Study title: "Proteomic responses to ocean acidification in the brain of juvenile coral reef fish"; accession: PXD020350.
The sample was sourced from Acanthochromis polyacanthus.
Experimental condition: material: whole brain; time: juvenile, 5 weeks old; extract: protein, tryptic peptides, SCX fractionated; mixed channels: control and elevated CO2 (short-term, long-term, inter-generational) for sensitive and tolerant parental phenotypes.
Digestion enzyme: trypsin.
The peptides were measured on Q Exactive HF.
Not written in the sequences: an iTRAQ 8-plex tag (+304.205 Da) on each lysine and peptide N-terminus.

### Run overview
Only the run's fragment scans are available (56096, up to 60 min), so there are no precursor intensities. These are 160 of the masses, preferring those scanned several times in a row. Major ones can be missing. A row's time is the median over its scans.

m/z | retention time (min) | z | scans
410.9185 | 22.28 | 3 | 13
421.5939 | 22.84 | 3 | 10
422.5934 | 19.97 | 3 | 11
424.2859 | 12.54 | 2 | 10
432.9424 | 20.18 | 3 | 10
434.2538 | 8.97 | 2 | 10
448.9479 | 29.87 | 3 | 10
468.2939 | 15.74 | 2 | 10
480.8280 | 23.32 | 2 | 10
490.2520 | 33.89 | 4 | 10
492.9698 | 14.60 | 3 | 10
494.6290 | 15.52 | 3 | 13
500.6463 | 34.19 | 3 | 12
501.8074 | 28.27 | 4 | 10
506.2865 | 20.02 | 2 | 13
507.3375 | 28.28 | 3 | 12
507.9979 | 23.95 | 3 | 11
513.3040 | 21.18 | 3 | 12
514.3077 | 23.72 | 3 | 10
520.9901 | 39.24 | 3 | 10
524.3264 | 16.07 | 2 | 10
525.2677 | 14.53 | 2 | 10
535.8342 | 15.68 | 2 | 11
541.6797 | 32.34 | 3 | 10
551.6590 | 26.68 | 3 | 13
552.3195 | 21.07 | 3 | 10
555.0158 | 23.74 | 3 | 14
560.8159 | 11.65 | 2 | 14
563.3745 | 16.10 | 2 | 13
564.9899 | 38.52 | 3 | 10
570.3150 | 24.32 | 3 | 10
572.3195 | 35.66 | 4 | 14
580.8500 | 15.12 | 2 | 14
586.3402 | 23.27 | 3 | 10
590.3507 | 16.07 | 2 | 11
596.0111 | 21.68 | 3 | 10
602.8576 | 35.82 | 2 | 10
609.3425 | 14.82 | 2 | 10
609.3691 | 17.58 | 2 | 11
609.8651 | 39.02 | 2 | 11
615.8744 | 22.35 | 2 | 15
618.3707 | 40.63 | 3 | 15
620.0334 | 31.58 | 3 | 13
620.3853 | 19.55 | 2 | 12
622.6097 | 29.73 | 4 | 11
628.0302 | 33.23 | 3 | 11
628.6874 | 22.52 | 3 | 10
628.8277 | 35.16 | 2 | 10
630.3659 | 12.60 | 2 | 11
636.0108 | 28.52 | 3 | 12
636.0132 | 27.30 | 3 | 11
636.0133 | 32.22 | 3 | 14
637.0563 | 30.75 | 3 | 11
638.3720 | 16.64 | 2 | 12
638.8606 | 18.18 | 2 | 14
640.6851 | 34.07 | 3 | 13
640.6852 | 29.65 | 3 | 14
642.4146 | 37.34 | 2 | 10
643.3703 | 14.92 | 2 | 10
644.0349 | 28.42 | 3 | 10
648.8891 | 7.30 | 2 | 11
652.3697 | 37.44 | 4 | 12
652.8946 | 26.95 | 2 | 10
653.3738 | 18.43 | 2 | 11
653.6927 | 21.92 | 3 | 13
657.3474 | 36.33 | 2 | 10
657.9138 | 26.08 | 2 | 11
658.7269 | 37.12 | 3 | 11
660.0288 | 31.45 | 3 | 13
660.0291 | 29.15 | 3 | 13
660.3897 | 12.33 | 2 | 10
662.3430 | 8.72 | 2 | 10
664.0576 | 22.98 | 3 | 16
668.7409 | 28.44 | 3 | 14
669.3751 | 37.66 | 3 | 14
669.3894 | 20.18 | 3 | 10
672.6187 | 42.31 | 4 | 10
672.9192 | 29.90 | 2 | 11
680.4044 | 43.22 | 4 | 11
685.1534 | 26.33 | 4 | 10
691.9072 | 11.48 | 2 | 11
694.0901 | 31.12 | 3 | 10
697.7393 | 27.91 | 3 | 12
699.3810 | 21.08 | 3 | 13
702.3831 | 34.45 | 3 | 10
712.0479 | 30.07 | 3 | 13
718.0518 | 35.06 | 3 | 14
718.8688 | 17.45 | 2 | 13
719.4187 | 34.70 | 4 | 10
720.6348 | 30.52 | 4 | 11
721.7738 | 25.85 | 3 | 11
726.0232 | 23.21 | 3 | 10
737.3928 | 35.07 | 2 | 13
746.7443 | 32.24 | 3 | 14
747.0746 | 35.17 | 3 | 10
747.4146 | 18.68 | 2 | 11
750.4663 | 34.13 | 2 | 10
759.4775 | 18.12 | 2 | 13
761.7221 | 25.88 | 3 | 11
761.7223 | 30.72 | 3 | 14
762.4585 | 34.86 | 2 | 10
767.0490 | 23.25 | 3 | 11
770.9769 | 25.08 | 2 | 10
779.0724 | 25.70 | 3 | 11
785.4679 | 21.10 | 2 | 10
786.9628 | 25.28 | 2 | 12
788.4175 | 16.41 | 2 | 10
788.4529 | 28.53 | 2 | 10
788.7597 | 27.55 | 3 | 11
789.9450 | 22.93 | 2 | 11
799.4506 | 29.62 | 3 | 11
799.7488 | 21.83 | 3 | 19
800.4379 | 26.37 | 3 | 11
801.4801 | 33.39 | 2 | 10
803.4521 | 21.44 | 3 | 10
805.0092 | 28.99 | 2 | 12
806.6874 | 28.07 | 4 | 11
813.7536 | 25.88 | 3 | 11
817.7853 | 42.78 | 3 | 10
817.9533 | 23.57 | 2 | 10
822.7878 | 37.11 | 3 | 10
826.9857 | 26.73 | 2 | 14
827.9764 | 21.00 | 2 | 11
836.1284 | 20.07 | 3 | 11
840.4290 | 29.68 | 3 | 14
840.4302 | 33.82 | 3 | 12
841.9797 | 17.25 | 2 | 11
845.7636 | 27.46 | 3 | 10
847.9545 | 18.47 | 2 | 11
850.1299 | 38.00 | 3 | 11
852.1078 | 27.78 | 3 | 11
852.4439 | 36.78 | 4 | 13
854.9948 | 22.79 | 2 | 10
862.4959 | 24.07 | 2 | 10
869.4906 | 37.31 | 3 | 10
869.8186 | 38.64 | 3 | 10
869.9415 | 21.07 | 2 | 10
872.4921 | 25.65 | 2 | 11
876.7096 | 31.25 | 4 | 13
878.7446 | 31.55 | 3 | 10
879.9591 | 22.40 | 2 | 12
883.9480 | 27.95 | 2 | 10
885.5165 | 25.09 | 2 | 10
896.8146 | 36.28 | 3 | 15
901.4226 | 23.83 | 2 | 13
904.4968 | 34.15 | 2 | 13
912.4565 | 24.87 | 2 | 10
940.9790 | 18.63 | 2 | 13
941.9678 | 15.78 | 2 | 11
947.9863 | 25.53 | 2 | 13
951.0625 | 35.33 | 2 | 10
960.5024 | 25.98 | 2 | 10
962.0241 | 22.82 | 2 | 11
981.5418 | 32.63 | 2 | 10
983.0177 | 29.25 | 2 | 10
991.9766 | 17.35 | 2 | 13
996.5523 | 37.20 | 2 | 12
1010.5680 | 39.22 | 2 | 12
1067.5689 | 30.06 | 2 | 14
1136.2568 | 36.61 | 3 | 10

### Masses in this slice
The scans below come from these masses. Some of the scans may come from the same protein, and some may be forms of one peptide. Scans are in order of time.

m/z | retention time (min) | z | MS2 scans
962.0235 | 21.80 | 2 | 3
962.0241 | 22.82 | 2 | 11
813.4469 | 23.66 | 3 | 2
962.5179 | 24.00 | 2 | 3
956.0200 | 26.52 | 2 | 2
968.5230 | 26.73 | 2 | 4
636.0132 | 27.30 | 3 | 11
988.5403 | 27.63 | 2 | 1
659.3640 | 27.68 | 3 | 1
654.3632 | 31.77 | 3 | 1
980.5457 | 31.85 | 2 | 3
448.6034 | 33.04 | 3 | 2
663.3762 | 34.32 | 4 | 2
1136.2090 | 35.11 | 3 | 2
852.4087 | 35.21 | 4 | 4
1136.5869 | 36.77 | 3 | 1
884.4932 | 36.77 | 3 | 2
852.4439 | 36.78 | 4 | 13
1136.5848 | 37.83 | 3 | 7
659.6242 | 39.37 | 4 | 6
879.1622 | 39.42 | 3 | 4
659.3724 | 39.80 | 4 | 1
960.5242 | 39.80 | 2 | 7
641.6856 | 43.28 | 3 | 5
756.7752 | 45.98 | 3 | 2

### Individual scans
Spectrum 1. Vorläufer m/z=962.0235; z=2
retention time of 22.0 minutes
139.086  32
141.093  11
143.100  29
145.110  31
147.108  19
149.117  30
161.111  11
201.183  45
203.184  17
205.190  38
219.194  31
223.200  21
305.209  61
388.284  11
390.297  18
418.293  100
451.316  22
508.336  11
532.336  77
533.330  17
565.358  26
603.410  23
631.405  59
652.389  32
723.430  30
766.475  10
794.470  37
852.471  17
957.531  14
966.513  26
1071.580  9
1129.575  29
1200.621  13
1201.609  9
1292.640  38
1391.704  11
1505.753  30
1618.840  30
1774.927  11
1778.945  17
Rank 1: INVYYNEASGGK - 99%
From: Tubulin beta chain (A0A3Q1GG69)
Annotated peaks: b1 418.293, b2 532.336, tag ion 305.209, b3 631.405, y9 1292.640, b4 794.470, y4 652.389, y5 723.430, y11 1505.753, y8 1129.575, y3 565.358, y7 966.513, a3 603.410, y1 451.316, a1 390.297, y6 852.471, b5 957.531, b7 1200.621, y2 508.336, y10 1391.704, a4 766.475, b6 1071.580

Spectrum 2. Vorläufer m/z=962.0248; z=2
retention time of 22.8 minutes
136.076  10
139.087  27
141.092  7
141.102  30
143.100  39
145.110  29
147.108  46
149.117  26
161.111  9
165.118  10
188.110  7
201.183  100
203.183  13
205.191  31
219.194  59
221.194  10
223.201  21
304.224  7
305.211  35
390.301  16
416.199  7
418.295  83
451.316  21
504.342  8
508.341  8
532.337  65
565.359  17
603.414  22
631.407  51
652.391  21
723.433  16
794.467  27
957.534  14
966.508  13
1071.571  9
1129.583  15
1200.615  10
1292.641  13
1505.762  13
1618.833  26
The same precursor as scan 1. Recurring here: scan 1's y2, y3, y4, y5, y7, y8, y9 and y11.
Rank 1: INVYYNEASGGK - 99%
From: Tubulin beta chain (A0A3Q1GG69)
Annotated peaks: b1 418.295, b2 532.337, b3 631.407, tag ion 305.211, b4 794.467, a3 603.414, y1 451.316, y4 652.391, y3 565.359, a1 390.301, y5 723.433, y8 1129.583, b5 957.534, y9 1292.641, y11 1505.762, y7 966.508, immonium Y 136.076, b7 1200.615, b6 1071.571, y2 508.341, a2 504.342

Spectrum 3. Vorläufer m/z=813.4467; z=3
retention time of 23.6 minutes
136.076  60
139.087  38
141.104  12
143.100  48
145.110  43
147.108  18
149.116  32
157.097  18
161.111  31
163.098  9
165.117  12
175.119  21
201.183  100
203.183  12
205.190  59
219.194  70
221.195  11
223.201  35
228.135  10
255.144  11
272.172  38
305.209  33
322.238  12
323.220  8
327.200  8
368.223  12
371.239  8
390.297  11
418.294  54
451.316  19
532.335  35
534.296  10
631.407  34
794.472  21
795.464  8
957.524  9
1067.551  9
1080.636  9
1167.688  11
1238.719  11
Compared with scan 2, this peptide measures about 515.28 Da heavier. Shared peaks include scan 2's b1, b2, b3, b4 and b5. Shifted by that mass: that scan's y3 to 1080.636 (y7 here), y4 to 1167.688 (y8 here), y5 to 1238.719 (y9 here).
Rank 1: INVYYNEASGGKYVPR - 99%
From: Tubulin beta chain (A0A3Q1GG69)
Annotated peaks: immonium Y 136.076, b1 418.294, y2 272.172, b2 532.335, b3 631.407, tag ion 305.209, b4 794.472, y1 175.119, y2-NH3 255.144, y8 1167.688, a1 390.297, y9 1238.719, y4 534.296, y7 1080.636, b5 957.524, y3 371.239

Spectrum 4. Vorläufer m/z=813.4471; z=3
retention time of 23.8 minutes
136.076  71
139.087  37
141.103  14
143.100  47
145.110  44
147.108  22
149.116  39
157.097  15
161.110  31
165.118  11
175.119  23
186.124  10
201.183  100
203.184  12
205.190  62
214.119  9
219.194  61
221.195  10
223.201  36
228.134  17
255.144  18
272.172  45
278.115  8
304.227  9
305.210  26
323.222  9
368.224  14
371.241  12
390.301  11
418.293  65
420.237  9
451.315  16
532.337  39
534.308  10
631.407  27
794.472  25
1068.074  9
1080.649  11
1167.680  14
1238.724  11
The same precursor as scan 3 and at about the same time. Shared peaks include scan 3's b4, y1, y2, y3, y4, y7, y8 and y9.
Rank 1: INVYYNEASGGKYVPR - 99%
From: Tubulin beta chain (A0A3Q1GG69)
Annotated peaks: immonium Y 136.076, b1 418.293, y2 272.172, b2 532.337, b3 631.407, b4 794.472, y1 175.119, y2-NH3 255.144, y8 1167.680, y3 371.241, y7 1080.649, y9 1238.724, a1 390.301, y4 534.308, y3(2+) 186.124

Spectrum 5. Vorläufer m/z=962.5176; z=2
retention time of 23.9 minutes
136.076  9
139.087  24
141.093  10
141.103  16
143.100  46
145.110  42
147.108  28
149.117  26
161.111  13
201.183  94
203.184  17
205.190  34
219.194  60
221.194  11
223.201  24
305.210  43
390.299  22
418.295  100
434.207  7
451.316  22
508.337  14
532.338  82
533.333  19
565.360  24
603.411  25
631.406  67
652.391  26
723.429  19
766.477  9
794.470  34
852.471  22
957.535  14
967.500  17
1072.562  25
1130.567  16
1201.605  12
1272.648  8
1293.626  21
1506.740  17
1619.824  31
Compared with scan 2, the neutral mass is about 0.99 Da heavier. The peaks in common include scan 2's b3, b4, b5, y1, y2, y3, y4 and y5. Shifted by that mass: scan 2's b6 to 1072.562, b7 to 1201.605, y7 to 967.500, y8 to 1130.567, y9 to 1293.626.
Rank 1: INVYYN[Deamidated]EASGGK - 99%
From: Tubulin beta chain (A0A3Q1GG69)
Annotated peaks: b1 418.295, b2 532.338, b3 631.406, tag ion 305.210, b4 794.470, y4 652.391, a3 603.411, b6 1072.562, y3 565.360, a1 390.299, y1 451.316, y6 852.471, y9 1293.626, y5 723.429, y11 1506.740, y7 967.500, y8 1130.567, y2 508.337, b5 957.535, b7 1201.605, a4 766.477, immonium Y 136.076, b8 1272.648

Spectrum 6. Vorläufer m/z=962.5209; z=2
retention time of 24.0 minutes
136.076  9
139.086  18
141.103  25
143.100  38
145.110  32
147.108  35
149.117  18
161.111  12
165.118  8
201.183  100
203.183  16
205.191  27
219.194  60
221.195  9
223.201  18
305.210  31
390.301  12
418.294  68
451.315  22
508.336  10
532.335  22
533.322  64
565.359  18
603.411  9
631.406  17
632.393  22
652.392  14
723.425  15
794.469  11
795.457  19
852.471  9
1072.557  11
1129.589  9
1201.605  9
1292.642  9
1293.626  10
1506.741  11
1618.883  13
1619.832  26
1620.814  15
The same precursor as scan 5 and at about the same time. A modification may sit on another residue here, which would move the fragments between the two sites. Shared peaks include that scan's b7, y1, y2, y3, y4, y5, y6 and y11.
Rank 1: IN[Deamidated]VYYNEASGGK - 95%
From: Tubulin beta chain (A0A3Q1GG69)
Annotated peaks: b1 418.294, b2 533.322, tag ion 305.210, y1 451.315, b3 632.393, b4 795.457, y3 565.359, y5 723.425, y4 652.392, a1 390.301, y11 1506.741, b6 1072.557, y2 508.336, immonium Y 136.076, y6 852.471, b7 1201.605, y9 1292.642, y8 1129.589

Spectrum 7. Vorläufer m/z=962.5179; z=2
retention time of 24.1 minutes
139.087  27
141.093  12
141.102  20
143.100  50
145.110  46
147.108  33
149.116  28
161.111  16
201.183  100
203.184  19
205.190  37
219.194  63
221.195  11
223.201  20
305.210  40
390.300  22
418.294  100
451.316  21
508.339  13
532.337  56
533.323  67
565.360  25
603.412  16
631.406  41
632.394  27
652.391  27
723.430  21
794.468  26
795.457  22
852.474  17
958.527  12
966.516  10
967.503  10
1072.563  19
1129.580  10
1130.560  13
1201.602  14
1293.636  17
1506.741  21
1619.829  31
The same precursor as scan 5 and at about the same time. Recurring here: scan 5's y3, y4, y5, y6, y7, y8, y9 and y11.
Rank 1: INVYYN[Deamidated]EASGGK - 70%; else IN[Deamidated]VYYNEASGGK - 10%
Same sequence; the site is what is uncertain.
From: Tubulin beta chain (A0A3Q1GG69), if the peptide is right
Annotated peaks (best match): b1 418.294, b2 532.337, b3 631.406, tag ion 305.210, y4 652.391, b4 794.468, y3 565.360, a1 390.300, y1 451.316, y5 723.430, y11 1506.741, b6 1072.563, y9 1293.636, y6 852.474, a3 603.412, b7 1201.602, y8 1130.560, y2 508.339, y7 967.503

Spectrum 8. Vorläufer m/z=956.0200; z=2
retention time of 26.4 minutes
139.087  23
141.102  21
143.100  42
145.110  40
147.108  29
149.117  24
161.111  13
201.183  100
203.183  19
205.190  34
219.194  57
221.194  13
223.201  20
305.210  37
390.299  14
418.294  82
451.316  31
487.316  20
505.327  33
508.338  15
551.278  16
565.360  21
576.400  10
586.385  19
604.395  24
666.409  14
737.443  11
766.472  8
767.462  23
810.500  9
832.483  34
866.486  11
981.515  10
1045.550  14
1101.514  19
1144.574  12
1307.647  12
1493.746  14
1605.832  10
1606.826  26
Rank 1: ISVYYN[Deamidated]EATGGK - 99%
From: a variant or close relative of Tubulin beta chain (A0A3Q1GG69)
Annotated peaks: b1 418.294, tag ion 305.210, b2 505.327, y1 451.316, b3 604.395, b4 767.462, y3 565.360, b2-H2O 487.316, b3-H2O 586.385, y2 508.338, y4 666.409, a1 390.299, b6 1045.550, y11 1493.746, y8 1144.574, y9 1307.647, y5 737.443, y6 866.486, y7 981.515, a3 576.400

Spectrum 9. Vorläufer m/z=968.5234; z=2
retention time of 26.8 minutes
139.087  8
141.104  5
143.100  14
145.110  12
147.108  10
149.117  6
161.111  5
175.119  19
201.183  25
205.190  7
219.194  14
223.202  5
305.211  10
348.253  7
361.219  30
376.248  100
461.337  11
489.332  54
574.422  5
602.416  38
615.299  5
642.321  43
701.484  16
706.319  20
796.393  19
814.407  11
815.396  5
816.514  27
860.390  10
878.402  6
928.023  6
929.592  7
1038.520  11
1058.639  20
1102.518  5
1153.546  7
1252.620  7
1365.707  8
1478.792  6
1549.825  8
Rank 1: AILVDLEPGTM[Oxidation]DSVR - 98%
From: a variant or close relative of Tubulin beta chain (A0A3Q1GG69)
Annotated peaks: b1 376.248, b2 489.332, b3 602.416, y3 361.219, b5 816.514, b7 1058.639, y6-H2O 706.319, y1 175.119, b4 701.484, y8-CH4SO 814.407, a2 461.337, tag ion 305.211, y8-H2O 860.390, b6 929.592, a1 348.253, y8 878.402, a3 574.422, y10-H2O 1102.518

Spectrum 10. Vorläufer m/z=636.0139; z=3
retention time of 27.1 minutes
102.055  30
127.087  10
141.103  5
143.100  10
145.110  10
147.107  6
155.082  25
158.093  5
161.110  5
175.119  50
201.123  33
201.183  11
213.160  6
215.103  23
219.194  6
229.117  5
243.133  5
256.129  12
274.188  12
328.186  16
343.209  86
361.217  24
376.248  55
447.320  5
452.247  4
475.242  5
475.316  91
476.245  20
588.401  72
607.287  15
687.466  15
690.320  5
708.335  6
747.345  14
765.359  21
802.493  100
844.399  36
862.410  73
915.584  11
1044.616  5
Rank 1: AVLVDLEPGTMDSVR - 99%
From: Tubulin beta chain (A0A3Q1GG69)
Annotated peaks: b5 802.493, b2 475.316, y3-H2O 343.209, y8 862.410, b3 588.401, b1 376.248, y1 175.119, y8-H2O 844.399, internal DL-CO 201.123, immonium E 102.055, internal PG 155.082, y3 361.217, internal VD 215.103, y7 765.359, y4 476.245, internal LVD 328.186, y5 607.287, b4 687.466, y7-H2O 747.345, internal PGT 256.129, y2 274.188, b6 915.584, internal PG-CO 127.087, internal VL 213.160, y6 708.335, internal LE 243.133, y1-NH3 158.093, a2 447.320, b7 1044.616, y6-H2O 690.320, internal DL 229.117

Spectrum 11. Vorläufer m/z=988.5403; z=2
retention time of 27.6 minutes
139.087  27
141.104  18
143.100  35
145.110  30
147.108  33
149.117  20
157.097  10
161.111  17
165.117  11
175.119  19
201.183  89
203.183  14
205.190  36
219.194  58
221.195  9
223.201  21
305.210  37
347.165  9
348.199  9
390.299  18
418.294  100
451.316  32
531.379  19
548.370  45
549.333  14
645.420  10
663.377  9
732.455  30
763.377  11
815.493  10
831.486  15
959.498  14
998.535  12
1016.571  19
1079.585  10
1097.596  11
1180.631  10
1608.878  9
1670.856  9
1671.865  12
Rank 1: IMNTFSVM[Oxidation]PSPK - 99%
From: a variant or close relative of Tubulin beta chain (A0A3Q1GG69)
Annotated peaks: b1 418.294, y2 548.370, tag ion 305.210, y1 451.316, y4 732.455, a1 390.299, b2 549.333, b6 998.535, b7 1097.596, y5-CH4SO 815.493, b7-H2O 1079.585, b8-CH4SO 1180.631, b3 663.377

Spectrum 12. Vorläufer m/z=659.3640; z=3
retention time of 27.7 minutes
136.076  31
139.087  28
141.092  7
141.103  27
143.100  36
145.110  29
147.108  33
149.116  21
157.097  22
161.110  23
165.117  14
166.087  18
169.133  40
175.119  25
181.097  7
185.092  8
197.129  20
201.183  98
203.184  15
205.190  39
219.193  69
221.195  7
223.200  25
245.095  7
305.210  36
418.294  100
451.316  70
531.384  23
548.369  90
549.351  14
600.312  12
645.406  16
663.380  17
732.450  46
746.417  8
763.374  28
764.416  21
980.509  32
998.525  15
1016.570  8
The same neutral mass as scan 11, in a different charge state and at about the same time. Recurring here: that scan's b1, b3, b6, y1, y2 and y4.
Rank 1: IMNTFSVM[Oxidation]PSPK - 99%
From: a variant or close relative of Tubulin beta chain (A0A3Q1GG69)
Annotated peaks: b1 418.294, y2 548.369, y1 451.316, y4 732.450, tag ion 305.210, b6-H2O 980.509, b4 764.416, b3 663.380, b6 998.525, b4-H2O 746.417

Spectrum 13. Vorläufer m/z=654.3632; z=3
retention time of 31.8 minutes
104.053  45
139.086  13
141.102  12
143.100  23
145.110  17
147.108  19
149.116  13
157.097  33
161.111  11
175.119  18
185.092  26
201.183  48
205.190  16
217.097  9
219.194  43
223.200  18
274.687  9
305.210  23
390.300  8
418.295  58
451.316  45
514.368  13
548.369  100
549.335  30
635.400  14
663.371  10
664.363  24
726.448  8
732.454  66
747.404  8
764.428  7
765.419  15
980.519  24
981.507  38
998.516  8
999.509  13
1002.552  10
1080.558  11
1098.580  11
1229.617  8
Against scan 11, the neutral mass is about 15.00 Da lighter. The peaks in common include scan 11's b1, b2, y1, y2 and y4.
Rank 1: IMN[Deamidated]TFSVMPSPK - 98%
From: a variant or close relative of Tubulin beta chain (A0A3Q1GG69)
Annotated peaks: y2 548.369, y4 732.454, b1 418.295, y1 451.316, immonium M 104.053, b6-H2O 981.507, internal PS-CO 157.097, b2 549.335, internal PS 185.092, b3 664.363, tag ion 305.210, y3 635.400, b6 999.509, b7-H2O 1080.558, b7 1098.580, y2(2+) 274.687, a1 390.300, b4-H2O 747.404, b8 1229.617

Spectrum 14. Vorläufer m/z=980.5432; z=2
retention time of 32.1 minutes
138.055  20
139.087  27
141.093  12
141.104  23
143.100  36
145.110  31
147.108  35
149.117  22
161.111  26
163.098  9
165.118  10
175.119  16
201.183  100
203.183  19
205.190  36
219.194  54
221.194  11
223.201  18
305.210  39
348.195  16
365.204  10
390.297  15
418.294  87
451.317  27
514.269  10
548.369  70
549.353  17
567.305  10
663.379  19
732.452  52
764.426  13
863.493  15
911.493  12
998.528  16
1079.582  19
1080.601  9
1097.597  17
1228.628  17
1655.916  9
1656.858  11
Compared with scan 13, this peptide measures about 1.00 Da lighter. Shared peaks include scan 13's b1, y1, y2 and y4. Moved by the same mass: that scan's b3 to 663.379, b6 to 998.528, b7 to 1097.597, b8 to 1228.628.
Rank 1: IMNTFSVMPSPK - 99%
From: a variant or close relative of Tubulin beta chain (A0A3Q1GG69)
Annotated peaks: b1 418.294, y2 548.369, y4 732.452, tag ion 305.210, y1 451.317, b3 663.379, b7-H2O 1079.582, b8 1228.628, b7 1097.597, b6 998.528, a1 390.297, y5 863.493, b4 764.426, b5 911.493

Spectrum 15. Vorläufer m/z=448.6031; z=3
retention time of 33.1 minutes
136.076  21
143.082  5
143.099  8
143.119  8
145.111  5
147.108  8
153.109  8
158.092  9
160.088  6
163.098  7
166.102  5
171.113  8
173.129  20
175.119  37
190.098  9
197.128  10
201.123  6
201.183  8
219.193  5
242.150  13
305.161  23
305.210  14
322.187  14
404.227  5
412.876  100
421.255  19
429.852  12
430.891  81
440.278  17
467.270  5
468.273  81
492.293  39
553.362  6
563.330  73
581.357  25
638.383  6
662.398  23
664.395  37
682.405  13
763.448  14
Rank 1: YLTVAAVFR - 99%
From: a variant or close relative of Tubulin beta chain (A0A3Q1GG69)
Annotated peaks: b1 468.273, y5 563.330, y4 492.293, b3-H2O 664.395, y1 175.119, b2 581.357, y6 662.398, y2-NH3 305.161, immonium Y 136.076, internal TV-CO 173.129, y3 421.255, a1 440.278, y7 763.448, tag ion 305.210, y2 322.187, internal VAA 242.150, b3 682.405, y1-NH3 158.092, internal VA 171.113, internal VA-CO 143.119, a2 553.362, internal TV 201.123, internal AA 143.082, y3-NH3 404.227

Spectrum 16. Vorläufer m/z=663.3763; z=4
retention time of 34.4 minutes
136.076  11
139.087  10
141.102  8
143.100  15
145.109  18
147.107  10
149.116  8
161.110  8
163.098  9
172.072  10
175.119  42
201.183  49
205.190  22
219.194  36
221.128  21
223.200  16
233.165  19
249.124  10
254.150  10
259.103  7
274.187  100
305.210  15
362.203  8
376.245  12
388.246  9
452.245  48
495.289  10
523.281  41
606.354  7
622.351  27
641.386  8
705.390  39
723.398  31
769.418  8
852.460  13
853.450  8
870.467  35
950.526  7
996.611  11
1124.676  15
Rank 1: M[Oxidation]AVTFIGNSTAIQELFKR - 90%
From: a variant or close relative of Tubulin beta chain (A0A3Q1GG69)
Annotated peaks: b1 452.245, y1 175.119, b2 523.281, b4-H2O 705.390, b5 870.467, b4 723.398, b3 622.351, tag ion 305.210, y6 1124.676, b5-H2O 852.460, y5 996.611, a2 495.289, internal TFI 362.203, internal GNS 259.103

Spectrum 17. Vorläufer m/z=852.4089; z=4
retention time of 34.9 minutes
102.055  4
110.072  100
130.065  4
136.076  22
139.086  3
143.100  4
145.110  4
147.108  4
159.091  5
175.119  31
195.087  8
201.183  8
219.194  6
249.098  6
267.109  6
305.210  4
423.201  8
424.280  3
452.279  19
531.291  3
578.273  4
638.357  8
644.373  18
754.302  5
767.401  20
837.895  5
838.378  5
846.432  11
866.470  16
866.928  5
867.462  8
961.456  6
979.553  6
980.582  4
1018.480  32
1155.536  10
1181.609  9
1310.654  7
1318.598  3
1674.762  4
Rank 1: FWEVISDEHGIDPTGTYHGDSDLQLDR - 99%
From: Tubulin beta chain (A0A3Q1GG69)
Annotated peaks: immonium H 110.072, y9 1018.480, y1 175.119, immonium Y 136.076, b3 767.401, b1 452.279, y5 644.373, b4 866.470, y7 846.432, y10 1155.536, b7 1181.609, internal HGID 423.201, b2 638.357, internal HG 195.087, b8 1310.654, b5 979.553, y8 961.456, internal EH 267.109, internal EH-H2O 249.098, y15(2+) 837.895, immonium W 159.091, b12(2+) 866.928, y10(2+) 578.273, y15 1674.762, tag ion 305.210, immonium E 102.055, y11 1318.598, y4 531.291, a1 424.280

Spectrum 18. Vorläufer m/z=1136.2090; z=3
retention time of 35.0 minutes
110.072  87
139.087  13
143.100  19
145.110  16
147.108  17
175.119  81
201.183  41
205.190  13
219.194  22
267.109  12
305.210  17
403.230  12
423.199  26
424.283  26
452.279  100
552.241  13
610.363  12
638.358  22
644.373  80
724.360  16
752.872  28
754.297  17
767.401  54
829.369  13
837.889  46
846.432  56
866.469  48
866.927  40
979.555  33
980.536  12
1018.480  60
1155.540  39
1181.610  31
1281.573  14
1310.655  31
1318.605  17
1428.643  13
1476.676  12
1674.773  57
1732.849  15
Same neutral mass as scan 17, in a different charge state and at about the same time. The peaks in common include that scan's y1, y5, y7, y9, y10, y11, y15 and y15(2+).
Rank 1: FWEVISDEHGIDPTGTYHGDSDLQLDR - 99%
From: Tubulin beta chain (A0A3Q1GG69)
Annotated peaks: b1 452.279, immonium H 110.072, y1 175.119, y5 644.373, y9 1018.480, y15 1674.773, y7 846.432, b3 767.401, b4 866.469, y15(2+) 837.889, b12(2+) 866.927, y10 1155.540, b5 979.555, b7 1181.610, b8 1310.655, b10(2+) 752.872, internal HGID 423.199, a1 424.283, b2 638.358, tag ion 305.210, y11 1318.605, b9(2+) 724.360, b12 1732.849, y15-NH3(2+) 829.369, internal EH 267.109, a2 610.363, y3 403.230, y13 1476.676

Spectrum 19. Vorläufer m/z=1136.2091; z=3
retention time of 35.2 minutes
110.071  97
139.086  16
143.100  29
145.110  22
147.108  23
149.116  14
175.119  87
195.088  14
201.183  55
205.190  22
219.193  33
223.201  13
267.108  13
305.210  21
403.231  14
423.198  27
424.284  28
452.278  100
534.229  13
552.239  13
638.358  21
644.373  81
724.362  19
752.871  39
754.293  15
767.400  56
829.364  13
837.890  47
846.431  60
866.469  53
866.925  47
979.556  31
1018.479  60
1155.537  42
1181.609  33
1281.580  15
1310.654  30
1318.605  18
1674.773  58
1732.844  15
Same precursor as scan 18 and at about the same time. The peaks in common include that scan's y3, y5, y7, y9, y10, y11, y15 and y15(2+).
Rank 1: FWEVISDEHGIDPTGTYHGDSDLQLDR - 99%
From: Tubulin beta chain (A0A3Q1GG69)
Annotated peaks: b1 452.278, immonium H 110.071, y1 175.119, y5 644.373, y7 846.431, y9 1018.479, y15 1674.773, b3 767.400, b4 866.469, b12(2+) 866.925, y15(2+) 837.890, y10 1155.537, b10(2+) 752.871, b7 1181.609, b5 979.556, b8 1310.654, a1 424.284, internal HGID 423.198, tag ion 305.210, b2 638.358, b9(2+) 724.362, y11 1318.605, b12 1732.844, internal HG 195.088, y3 403.231, internal EH 267.108

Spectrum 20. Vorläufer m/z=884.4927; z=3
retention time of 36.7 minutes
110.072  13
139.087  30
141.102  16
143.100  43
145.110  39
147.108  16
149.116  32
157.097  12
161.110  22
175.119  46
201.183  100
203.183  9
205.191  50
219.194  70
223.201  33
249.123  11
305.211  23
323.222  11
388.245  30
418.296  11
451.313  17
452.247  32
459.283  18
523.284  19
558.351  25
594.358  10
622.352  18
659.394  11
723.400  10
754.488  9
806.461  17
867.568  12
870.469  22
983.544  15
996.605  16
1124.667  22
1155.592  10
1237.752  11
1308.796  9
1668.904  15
Relative to scan 16, this peptide measures about 0.98 Da heavier. Recurring here: that scan's b1, b2, b3, b4, b5, y1, y5 and y6.
Rank 1: M[Oxidation]AVTFIGN[Deamidated]STAIQELFKR - 95%
From: a variant or close relative of Tubulin beta chain (A0A3Q1GG69)
Annotated peaks: y1 175.119, b1 452.247, b3-CH4SO 558.351, tag ion 305.211, b5 870.469, y6 1124.667, b2 523.284, b3 622.352, b2-CH4SO 459.283, y11(2+) 806.461, y5 996.605, y12 1668.904, b6 983.544, y4 867.568, y7 1237.752, b4 723.400, a3 594.358, b8 1155.592, y3 754.488, y8 1308.796

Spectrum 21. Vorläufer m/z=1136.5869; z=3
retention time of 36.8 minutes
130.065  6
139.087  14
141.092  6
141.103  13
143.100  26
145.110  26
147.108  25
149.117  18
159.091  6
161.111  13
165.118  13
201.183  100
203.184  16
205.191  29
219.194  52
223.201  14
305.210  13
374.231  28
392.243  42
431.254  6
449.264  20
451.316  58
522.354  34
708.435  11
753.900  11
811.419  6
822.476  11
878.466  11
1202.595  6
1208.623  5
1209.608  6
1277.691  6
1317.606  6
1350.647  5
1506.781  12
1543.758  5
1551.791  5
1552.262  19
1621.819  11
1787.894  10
Rank 1: SGPFGQIFRPDN[Deamidated]FVFGQSGAGNNWAK - 45%; else SGPFGQLFRPDN[Deamidated]FVFGQSGAGNNWAK - 40%
These differ only by I and L, which have the same mass.
From: a variant or close relative of Tubulin beta chain (A0A3Q1GG69)
Annotated peaks (best match): y1 451.316, b1 392.243, y2 522.354, b2 449.264, tag ion 305.210, b11 1506.781, y3 708.435, b11(2+) 753.900, b12 1621.819, y4 822.476, b6 878.466, immonium W 159.091, b12(2+) 811.419, b2-H2O 431.254, b9-NH3 1277.691, y9 1208.623, b23(2+) 1350.647

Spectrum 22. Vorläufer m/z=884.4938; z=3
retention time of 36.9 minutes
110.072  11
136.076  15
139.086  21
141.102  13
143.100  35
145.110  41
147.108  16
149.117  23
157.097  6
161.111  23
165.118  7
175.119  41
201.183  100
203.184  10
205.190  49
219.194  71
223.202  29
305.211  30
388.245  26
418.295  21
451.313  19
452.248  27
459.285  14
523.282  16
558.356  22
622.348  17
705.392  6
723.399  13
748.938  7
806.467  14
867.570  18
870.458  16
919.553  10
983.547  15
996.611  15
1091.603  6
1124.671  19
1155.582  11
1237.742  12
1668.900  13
The same precursor as scan 20 and at about the same time. Shared peaks include that scan's b8, y1, y4, y5, y6, y7, y11(2+) and y12.
Rank 1: M[Oxidation]AVTFIGN[Deamidated]STAIQELFKR - 95%
From: a variant or close relative of Tubulin beta chain (A0A3Q1GG69)
Annotated peaks: y1 175.119, tag ion 305.211, b1 452.248, b3-CH4SO 558.356, y6 1124.671, y4 867.570, b3 622.348, b2 523.282, b5 870.458, b6 983.547, y5 996.611, y11(2+) 806.467, b2-CH4SO 459.285, b4 723.399, y12 1668.900, y7 1237.742, b8 1155.582, b6-CH4SO 919.553, y10(2+) 748.938, y17-H2O(2+) 1091.603, b4-H2O 705.392

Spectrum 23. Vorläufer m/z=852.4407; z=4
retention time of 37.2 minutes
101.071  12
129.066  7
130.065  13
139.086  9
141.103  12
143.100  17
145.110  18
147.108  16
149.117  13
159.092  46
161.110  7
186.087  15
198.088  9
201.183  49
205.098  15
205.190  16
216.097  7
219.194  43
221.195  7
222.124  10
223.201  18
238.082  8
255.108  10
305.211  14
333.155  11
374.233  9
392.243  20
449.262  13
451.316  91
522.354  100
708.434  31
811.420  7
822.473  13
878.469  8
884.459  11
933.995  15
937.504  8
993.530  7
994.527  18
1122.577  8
Rank 1: SGPFGQLFRPDNFVFGQSGAGNNWAK - 45%; else SGPFGQIFRPDNFVFGQSGAGNNWAK - 45%
These differ only by I and L, which have the same mass.
From: a variant or close relative of Tubulin beta chain (A0A3Q1GG69)
Annotated peaks (best match): y2 522.354, y1 451.316, immonium W 159.092, y3 708.434, b1 392.243, b14(2+) 933.995, internal FG 205.098, internal GQ 186.087, tag ion 305.211, b2 449.262, y4 822.473, immonium Q 101.071, b13(2+) 884.459, internal FGQ 333.155, internal QS-H2O 198.088, b6 878.469, internal QS 216.097, y13-H2O(2+) 811.420, internal GA 129.066, y6 993.530

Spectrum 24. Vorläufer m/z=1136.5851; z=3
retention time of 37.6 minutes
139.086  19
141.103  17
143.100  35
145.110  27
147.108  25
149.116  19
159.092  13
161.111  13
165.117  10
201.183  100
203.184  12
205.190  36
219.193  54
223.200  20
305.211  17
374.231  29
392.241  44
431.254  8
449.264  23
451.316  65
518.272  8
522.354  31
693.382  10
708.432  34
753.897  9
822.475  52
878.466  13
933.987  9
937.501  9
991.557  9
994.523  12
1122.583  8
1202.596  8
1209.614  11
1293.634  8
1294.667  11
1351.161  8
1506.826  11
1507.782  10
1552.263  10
Rank 1: SGPFGQIFRPDNFVFGQSGAGN[Deamidated]NWAK - 50%; else SGPFGQLFRPDNFVFGQSGAGN[Deamidated]NWAK - 45%
These differ only by I and L, which have the same mass.
From: a variant or close relative of Tubulin beta chain (A0A3Q1GG69)
Annotated peaks (best match): y1 451.316, y4 822.475, b1 392.241, y3 708.432, y2 522.354, b2 449.264, tag ion 305.211, immonium W 159.092, b6 878.466, y6 994.523, y9 1209.614, b4 693.382, b11(2+) 753.897, y5 937.501, b14(2+) 933.987, b7 991.557, b22(2+) 1293.634, b2-H2O 431.254, y8 1122.583

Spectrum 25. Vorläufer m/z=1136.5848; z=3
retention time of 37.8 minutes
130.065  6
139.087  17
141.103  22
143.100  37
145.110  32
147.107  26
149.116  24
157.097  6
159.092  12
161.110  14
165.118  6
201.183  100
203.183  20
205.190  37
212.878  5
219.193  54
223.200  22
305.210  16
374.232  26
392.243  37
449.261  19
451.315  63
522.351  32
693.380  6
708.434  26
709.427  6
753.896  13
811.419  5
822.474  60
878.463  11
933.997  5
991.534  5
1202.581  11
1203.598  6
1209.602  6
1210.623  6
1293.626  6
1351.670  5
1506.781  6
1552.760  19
Rank 1: SGPFGQIFRPDNFVFGQSGAGN[Deamidated]NWAK - 45%; else SGPFGQLFRPDNFVFGQSGAGN[Deamidated]NWAK - 40%
These differ only by I and L, which have the same mass.
From: a variant or close relative of Tubulin beta chain (A0A3Q1GG69)
Annotated peaks (best match): y1 451.315, y4 822.474, b1 392.243, y2 522.351, y3 708.434, b2 449.261, tag ion 305.210, b11(2+) 753.896, immonium W 159.092, b6 878.463, b11 1506.781, y9 1209.602, b22(2+) 1293.626, b4 693.380, b7 991.534, b14(2+) 933.997

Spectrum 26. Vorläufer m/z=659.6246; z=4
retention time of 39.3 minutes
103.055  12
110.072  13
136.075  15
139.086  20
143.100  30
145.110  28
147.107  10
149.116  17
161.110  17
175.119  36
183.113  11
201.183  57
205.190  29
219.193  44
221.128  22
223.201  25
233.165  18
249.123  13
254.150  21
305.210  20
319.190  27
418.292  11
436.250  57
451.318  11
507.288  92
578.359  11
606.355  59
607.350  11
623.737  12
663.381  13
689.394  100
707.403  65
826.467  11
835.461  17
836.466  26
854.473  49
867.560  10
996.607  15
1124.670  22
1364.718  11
Relative to scan 20, this peptide measures about 15.99 Da lighter. Shared peaks include scan 20's y1, y4, y5 and y6. Shifted by that mass: that scan's b1 to 436.250, b2 to 507.288, b3 to 606.355, b4 to 707.403, b5 to 854.473.
Rank 1: MAVTFIGN[Deamidated]STAIQELFKR - 55%; else MAVTFIGNSTAIQELFKR selected as M+1 - 35%
The 1 Da shift has two readings: isotope or deamidation.
From: a variant or close relative of Tubulin beta chain (A0A3Q1GG69)
Annotated peaks (best match): b4-H2O 689.394, b2 507.288, b4 707.403, b3 606.355, b1 436.250, b5 854.473, y1 175.119, b5-H2O 836.466, internal TF-CO 221.128, y6 1124.670, tag ion 305.210, y5 996.607, internal TF 249.123, a3 578.359, y4 867.560

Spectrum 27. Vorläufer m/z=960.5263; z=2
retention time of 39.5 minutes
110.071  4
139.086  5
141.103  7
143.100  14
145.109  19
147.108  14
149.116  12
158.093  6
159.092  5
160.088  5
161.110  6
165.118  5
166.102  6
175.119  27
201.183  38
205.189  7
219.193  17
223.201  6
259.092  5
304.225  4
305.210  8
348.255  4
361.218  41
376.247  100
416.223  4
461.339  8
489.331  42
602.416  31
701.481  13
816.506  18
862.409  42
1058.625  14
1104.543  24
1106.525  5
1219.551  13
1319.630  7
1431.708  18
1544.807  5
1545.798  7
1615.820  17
Relative to scan 9, this peptide measures about 15.99 Da lighter. The peaks in common include that scan's b1, b2, b3, b4, b5, b7, y1 and y3. Moved by the same mass: scan 9's y8 to 862.409.
Rank 1: AILVDLEPGTMDSVR - 99%
From: a variant or close relative of Tubulin beta chain (A0A3Q1GG69)
Annotated peaks: b1 376.247, b2 489.331, y8 862.409, y3 361.218, b3 602.416, y1 175.119, y10 1104.543, b5 816.506, y13 1431.708, b7 1058.625, y11 1219.551, b4 701.481, tag ion 305.210, a2 461.339, y14 13C 1545.798, y1-NH3 158.093, y14 1544.807, a1 348.255

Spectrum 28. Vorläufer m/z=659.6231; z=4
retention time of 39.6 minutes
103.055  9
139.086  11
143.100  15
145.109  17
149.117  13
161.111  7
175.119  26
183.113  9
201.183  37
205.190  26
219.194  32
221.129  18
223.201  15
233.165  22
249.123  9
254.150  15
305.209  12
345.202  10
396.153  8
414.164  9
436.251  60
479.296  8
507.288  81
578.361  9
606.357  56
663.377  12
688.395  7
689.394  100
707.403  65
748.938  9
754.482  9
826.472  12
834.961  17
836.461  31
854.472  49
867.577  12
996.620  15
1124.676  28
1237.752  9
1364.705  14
Against scan 20, the neutral mass is about 15.99 Da lighter. The peaks in common include that scan's y1, y3, y4, y5, y6 and y7. Moved by the same mass: scan 20's b1 to 436.251, b2 to 507.288, b3 to 606.357, b4 to 707.403, b5 to 854.472.
Rank 1: MAVTFIGN[Deamidated]STAIQELFKR - 95%
From: a variant or close relative of Tubulin beta chain (A0A3Q1GG69)
Annotated peaks: b4-H2O 689.394, b2 507.288, b4 707.403, b1 436.251, b3 606.357, b5 854.472, b5-H2O 836.461, y6 1124.676, y1 175.119, internal TF-CO 221.129, y12(2+) 834.961, y5 996.620, tag ion 305.209, a5 826.472, y4 867.577, internal TF 249.123, a3 578.361, y10(2+) 748.938, y7 1237.752, y3 754.482, a2 479.296

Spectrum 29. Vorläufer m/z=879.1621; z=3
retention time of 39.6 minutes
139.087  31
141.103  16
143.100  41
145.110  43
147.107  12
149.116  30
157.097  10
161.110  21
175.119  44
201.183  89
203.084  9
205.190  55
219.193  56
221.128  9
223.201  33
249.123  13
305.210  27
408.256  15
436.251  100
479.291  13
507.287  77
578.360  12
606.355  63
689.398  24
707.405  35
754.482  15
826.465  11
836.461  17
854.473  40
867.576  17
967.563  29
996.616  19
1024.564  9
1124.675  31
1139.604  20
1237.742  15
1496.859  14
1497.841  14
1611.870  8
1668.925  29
The same neutral mass as scan 28, at another charge and at about the same time. Recurring here: scan 28's b4, b5, y1, y3, y4, y5, y6 and y7.
Rank 1: MAVTFIGN[Deamidated]STAIQELFKR - 98%
From: a variant or close relative of Tubulin beta chain (A0A3Q1GG69)
Annotated peaks: b1 436.251, b2 507.287, b3 606.355, y1 175.119, b5 854.473, b4 707.405, y6 1124.675, b6 967.563, y12 1668.925, tag ion 305.210, b4-H2O 689.398, b8 1139.604, y5 996.616, b5-H2O 836.461, y4 867.576, a1 408.256, y7 1237.742, y3 754.482, y10 1496.859, internal TF 249.123, a2 479.291, a3 578.360, y12-NH3(2+) 826.465, b7 1024.564, internal TF-CO 221.128, y11 1611.870

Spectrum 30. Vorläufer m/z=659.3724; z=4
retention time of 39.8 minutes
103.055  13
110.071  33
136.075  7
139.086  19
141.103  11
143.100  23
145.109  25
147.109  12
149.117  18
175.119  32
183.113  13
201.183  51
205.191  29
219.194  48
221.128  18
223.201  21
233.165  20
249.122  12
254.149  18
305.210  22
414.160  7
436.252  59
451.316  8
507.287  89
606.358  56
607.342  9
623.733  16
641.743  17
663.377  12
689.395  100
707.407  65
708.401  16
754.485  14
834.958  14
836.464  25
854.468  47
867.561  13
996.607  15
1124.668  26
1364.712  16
Against scan 28, this peptide measures about 1.00 Da lighter. Recurring here: scan 28's b3, b4, b5, y1, y3, y4, y5 and y6.
Rank 1: MAVTFIGNSTAIQELFKR - 90%
From: a variant or close relative of Tubulin beta chain (A0A3Q1GG69)
Annotated peaks: b4-H2O 689.395, b2 507.287, b4 707.407, b1 436.252, b3 606.358, b5 854.468, y1 175.119, y6 1124.668, b5-H2O 836.464, tag ion 305.210, internal TF-CO 221.128, y5 996.607, y3 754.485, y4 867.561, internal TF 249.122

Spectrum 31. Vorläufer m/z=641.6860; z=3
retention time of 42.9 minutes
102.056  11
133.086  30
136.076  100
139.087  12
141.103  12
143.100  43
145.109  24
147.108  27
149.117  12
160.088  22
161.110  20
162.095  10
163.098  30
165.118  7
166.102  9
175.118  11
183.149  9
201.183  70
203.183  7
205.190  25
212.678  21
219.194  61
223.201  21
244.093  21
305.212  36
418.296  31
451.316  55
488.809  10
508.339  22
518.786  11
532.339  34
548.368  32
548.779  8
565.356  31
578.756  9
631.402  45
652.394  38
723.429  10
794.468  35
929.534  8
Same neutral mass as scan 2, at another charge, but 20 min later. The peaks in common include that scan's b2, b3, b4, y1, y2, y3, y4 and y5.
Rank 1: INVYYNEASGGK - 99%
From: Tubulin beta chain (A0A3Q1GG69)
Annotated peaks: immonium Y 136.076, y1 451.316, b3 631.402, y4 652.394, tag ion 305.212, b4 794.468, b2 532.339, b1 418.296, y3 565.356, y2 508.339, immonium E 102.056, y5 723.429

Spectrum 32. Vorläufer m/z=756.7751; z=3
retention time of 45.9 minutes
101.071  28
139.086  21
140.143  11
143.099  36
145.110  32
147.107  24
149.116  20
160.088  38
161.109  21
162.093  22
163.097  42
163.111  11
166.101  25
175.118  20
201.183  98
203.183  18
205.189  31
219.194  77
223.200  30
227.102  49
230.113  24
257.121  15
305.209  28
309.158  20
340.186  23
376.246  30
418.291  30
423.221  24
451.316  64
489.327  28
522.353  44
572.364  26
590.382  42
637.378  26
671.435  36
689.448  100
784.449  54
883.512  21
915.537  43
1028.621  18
Rank 1: ALTVPELTQQVFDAK - 99%
From: a variant or close relative of Tubulin beta chain (A0A3Q1GG69)
Annotated peaks: b4 689.448, y1 451.316, y4 784.449, y2 522.353, b6 915.537, b3 590.382, b4-H2O 671.435, b1 376.246, tag ion 305.209, b2 489.327, immonium Q 101.071, y3 637.378, b3-H2O 572.364, internal PEL 340.186, y5 883.512, b7 1028.621

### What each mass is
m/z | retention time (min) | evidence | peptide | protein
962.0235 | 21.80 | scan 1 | INVYYNEASGGK | Tubulin beta chain (A0A3Q1GG69)
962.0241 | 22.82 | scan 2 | INVYYNEASGGK | Tubulin beta chain (A0A3Q1GG69)
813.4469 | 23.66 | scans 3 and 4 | INVYYNEASGGKYVPR | Tubulin beta chain (A0A3Q1GG69)
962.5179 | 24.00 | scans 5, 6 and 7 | INVYYN[Deamidated]EASGGK | Tubulin beta chain (A0A3Q1GG69)
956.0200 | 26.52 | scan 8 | ISVYYN[Deamidated]EATGGK | a variant or close relative of Tubulin beta chain (A0A3Q1GG69)
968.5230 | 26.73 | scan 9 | AILVDLEPGTM[Oxidation]DSVR | a variant or close relative of Tubulin beta chain (A0A3Q1GG69)
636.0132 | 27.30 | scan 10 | AVLVDLEPGTMDSVR | Tubulin beta chain (A0A3Q1GG69)
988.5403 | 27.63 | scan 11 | IMNTFSVM[Oxidation]PSPK | a variant or close relative of Tubulin beta chain (A0A3Q1GG69)
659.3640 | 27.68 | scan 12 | IMNTFSVM[Oxidation]PSPK | a variant or close relative of Tubulin beta chain (A0A3Q1GG69)
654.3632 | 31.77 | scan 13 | IMN[Deamidated]TFSVMPSPK | a variant or close relative of Tubulin beta chain (A0A3Q1GG69)
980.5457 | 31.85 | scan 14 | IMNTFSVMPSPK | a variant or close relative of Tubulin beta chain (A0A3Q1GG69)
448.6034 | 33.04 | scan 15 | YLTVAAVFR | a variant or close relative of Tubulin beta chain (A0A3Q1GG69)
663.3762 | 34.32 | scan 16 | M[Oxidation]AVTFIGNSTAIQELFKR | a variant or close relative of Tubulin beta chain (A0A3Q1GG69)
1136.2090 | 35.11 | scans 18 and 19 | FWEVISDEHGIDPTGTYHGDSDLQLDR | Tubulin beta chain (A0A3Q1GG69)
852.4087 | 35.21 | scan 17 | FWEVISDEHGIDPTGTYHGDSDLQLDR | Tubulin beta chain (A0A3Q1GG69)
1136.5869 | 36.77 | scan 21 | SGPFGQIFRPDN[Deamidated]FVFGQSGAGNNWAK (I or L uncertain) | a variant or close relative of Tubulin beta chain (A0A3Q1GG69)
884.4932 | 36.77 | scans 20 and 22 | M[Oxidation]AVTFIGN[Deamidated]STAIQELFKR | a variant or close relative of Tubulin beta chain (A0A3Q1GG69)
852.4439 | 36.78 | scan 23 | SGPFGQLFRPDNFVFGQSGAGNNWAK (I or L uncertain) | a variant or close relative of Tubulin beta chain (A0A3Q1GG69)
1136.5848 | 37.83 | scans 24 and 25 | SGPFGQIFRPDNFVFGQSGAGN[Deamidated]NWAK (I or L uncertain) | a variant or close relative of Tubulin beta chain (A0A3Q1GG69)
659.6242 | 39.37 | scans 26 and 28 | MAVTFIGN[Deamidated]STAIQELFKR | a variant or close relative of Tubulin beta chain (A0A3Q1GG69)
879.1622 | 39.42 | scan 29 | MAVTFIGN[Deamidated]STAIQELFKR | a variant or close relative of Tubulin beta chain (A0A3Q1GG69)
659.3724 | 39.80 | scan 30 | MAVTFIGNSTAIQELFKR | a variant or close relative of Tubulin beta chain (A0A3Q1GG69)
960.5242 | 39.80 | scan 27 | AILVDLEPGTMDSVR | a variant or close relative of Tubulin beta chain (A0A3Q1GG69)
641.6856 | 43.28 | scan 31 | INVYYNEASGGK | Tubulin beta chain (A0A3Q1GG69)
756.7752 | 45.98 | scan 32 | ALTVPELTQQVFDAK | a variant or close relative of Tubulin beta chain (A0A3Q1GG69)

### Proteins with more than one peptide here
- Scans 1, 2, 3, 4, 5, 6, 8, 9, 10, 11, 12, 13, 14, 15, 16, 17, 18, 19, 20, 21, 22, 23, 24, 25, 26, 27, 28, 29, 30, 31 and 32: 12 peptides of Tubulin beta chain (A0A3Q1GG69) or of its close relatives. Scan 7 may belong here too.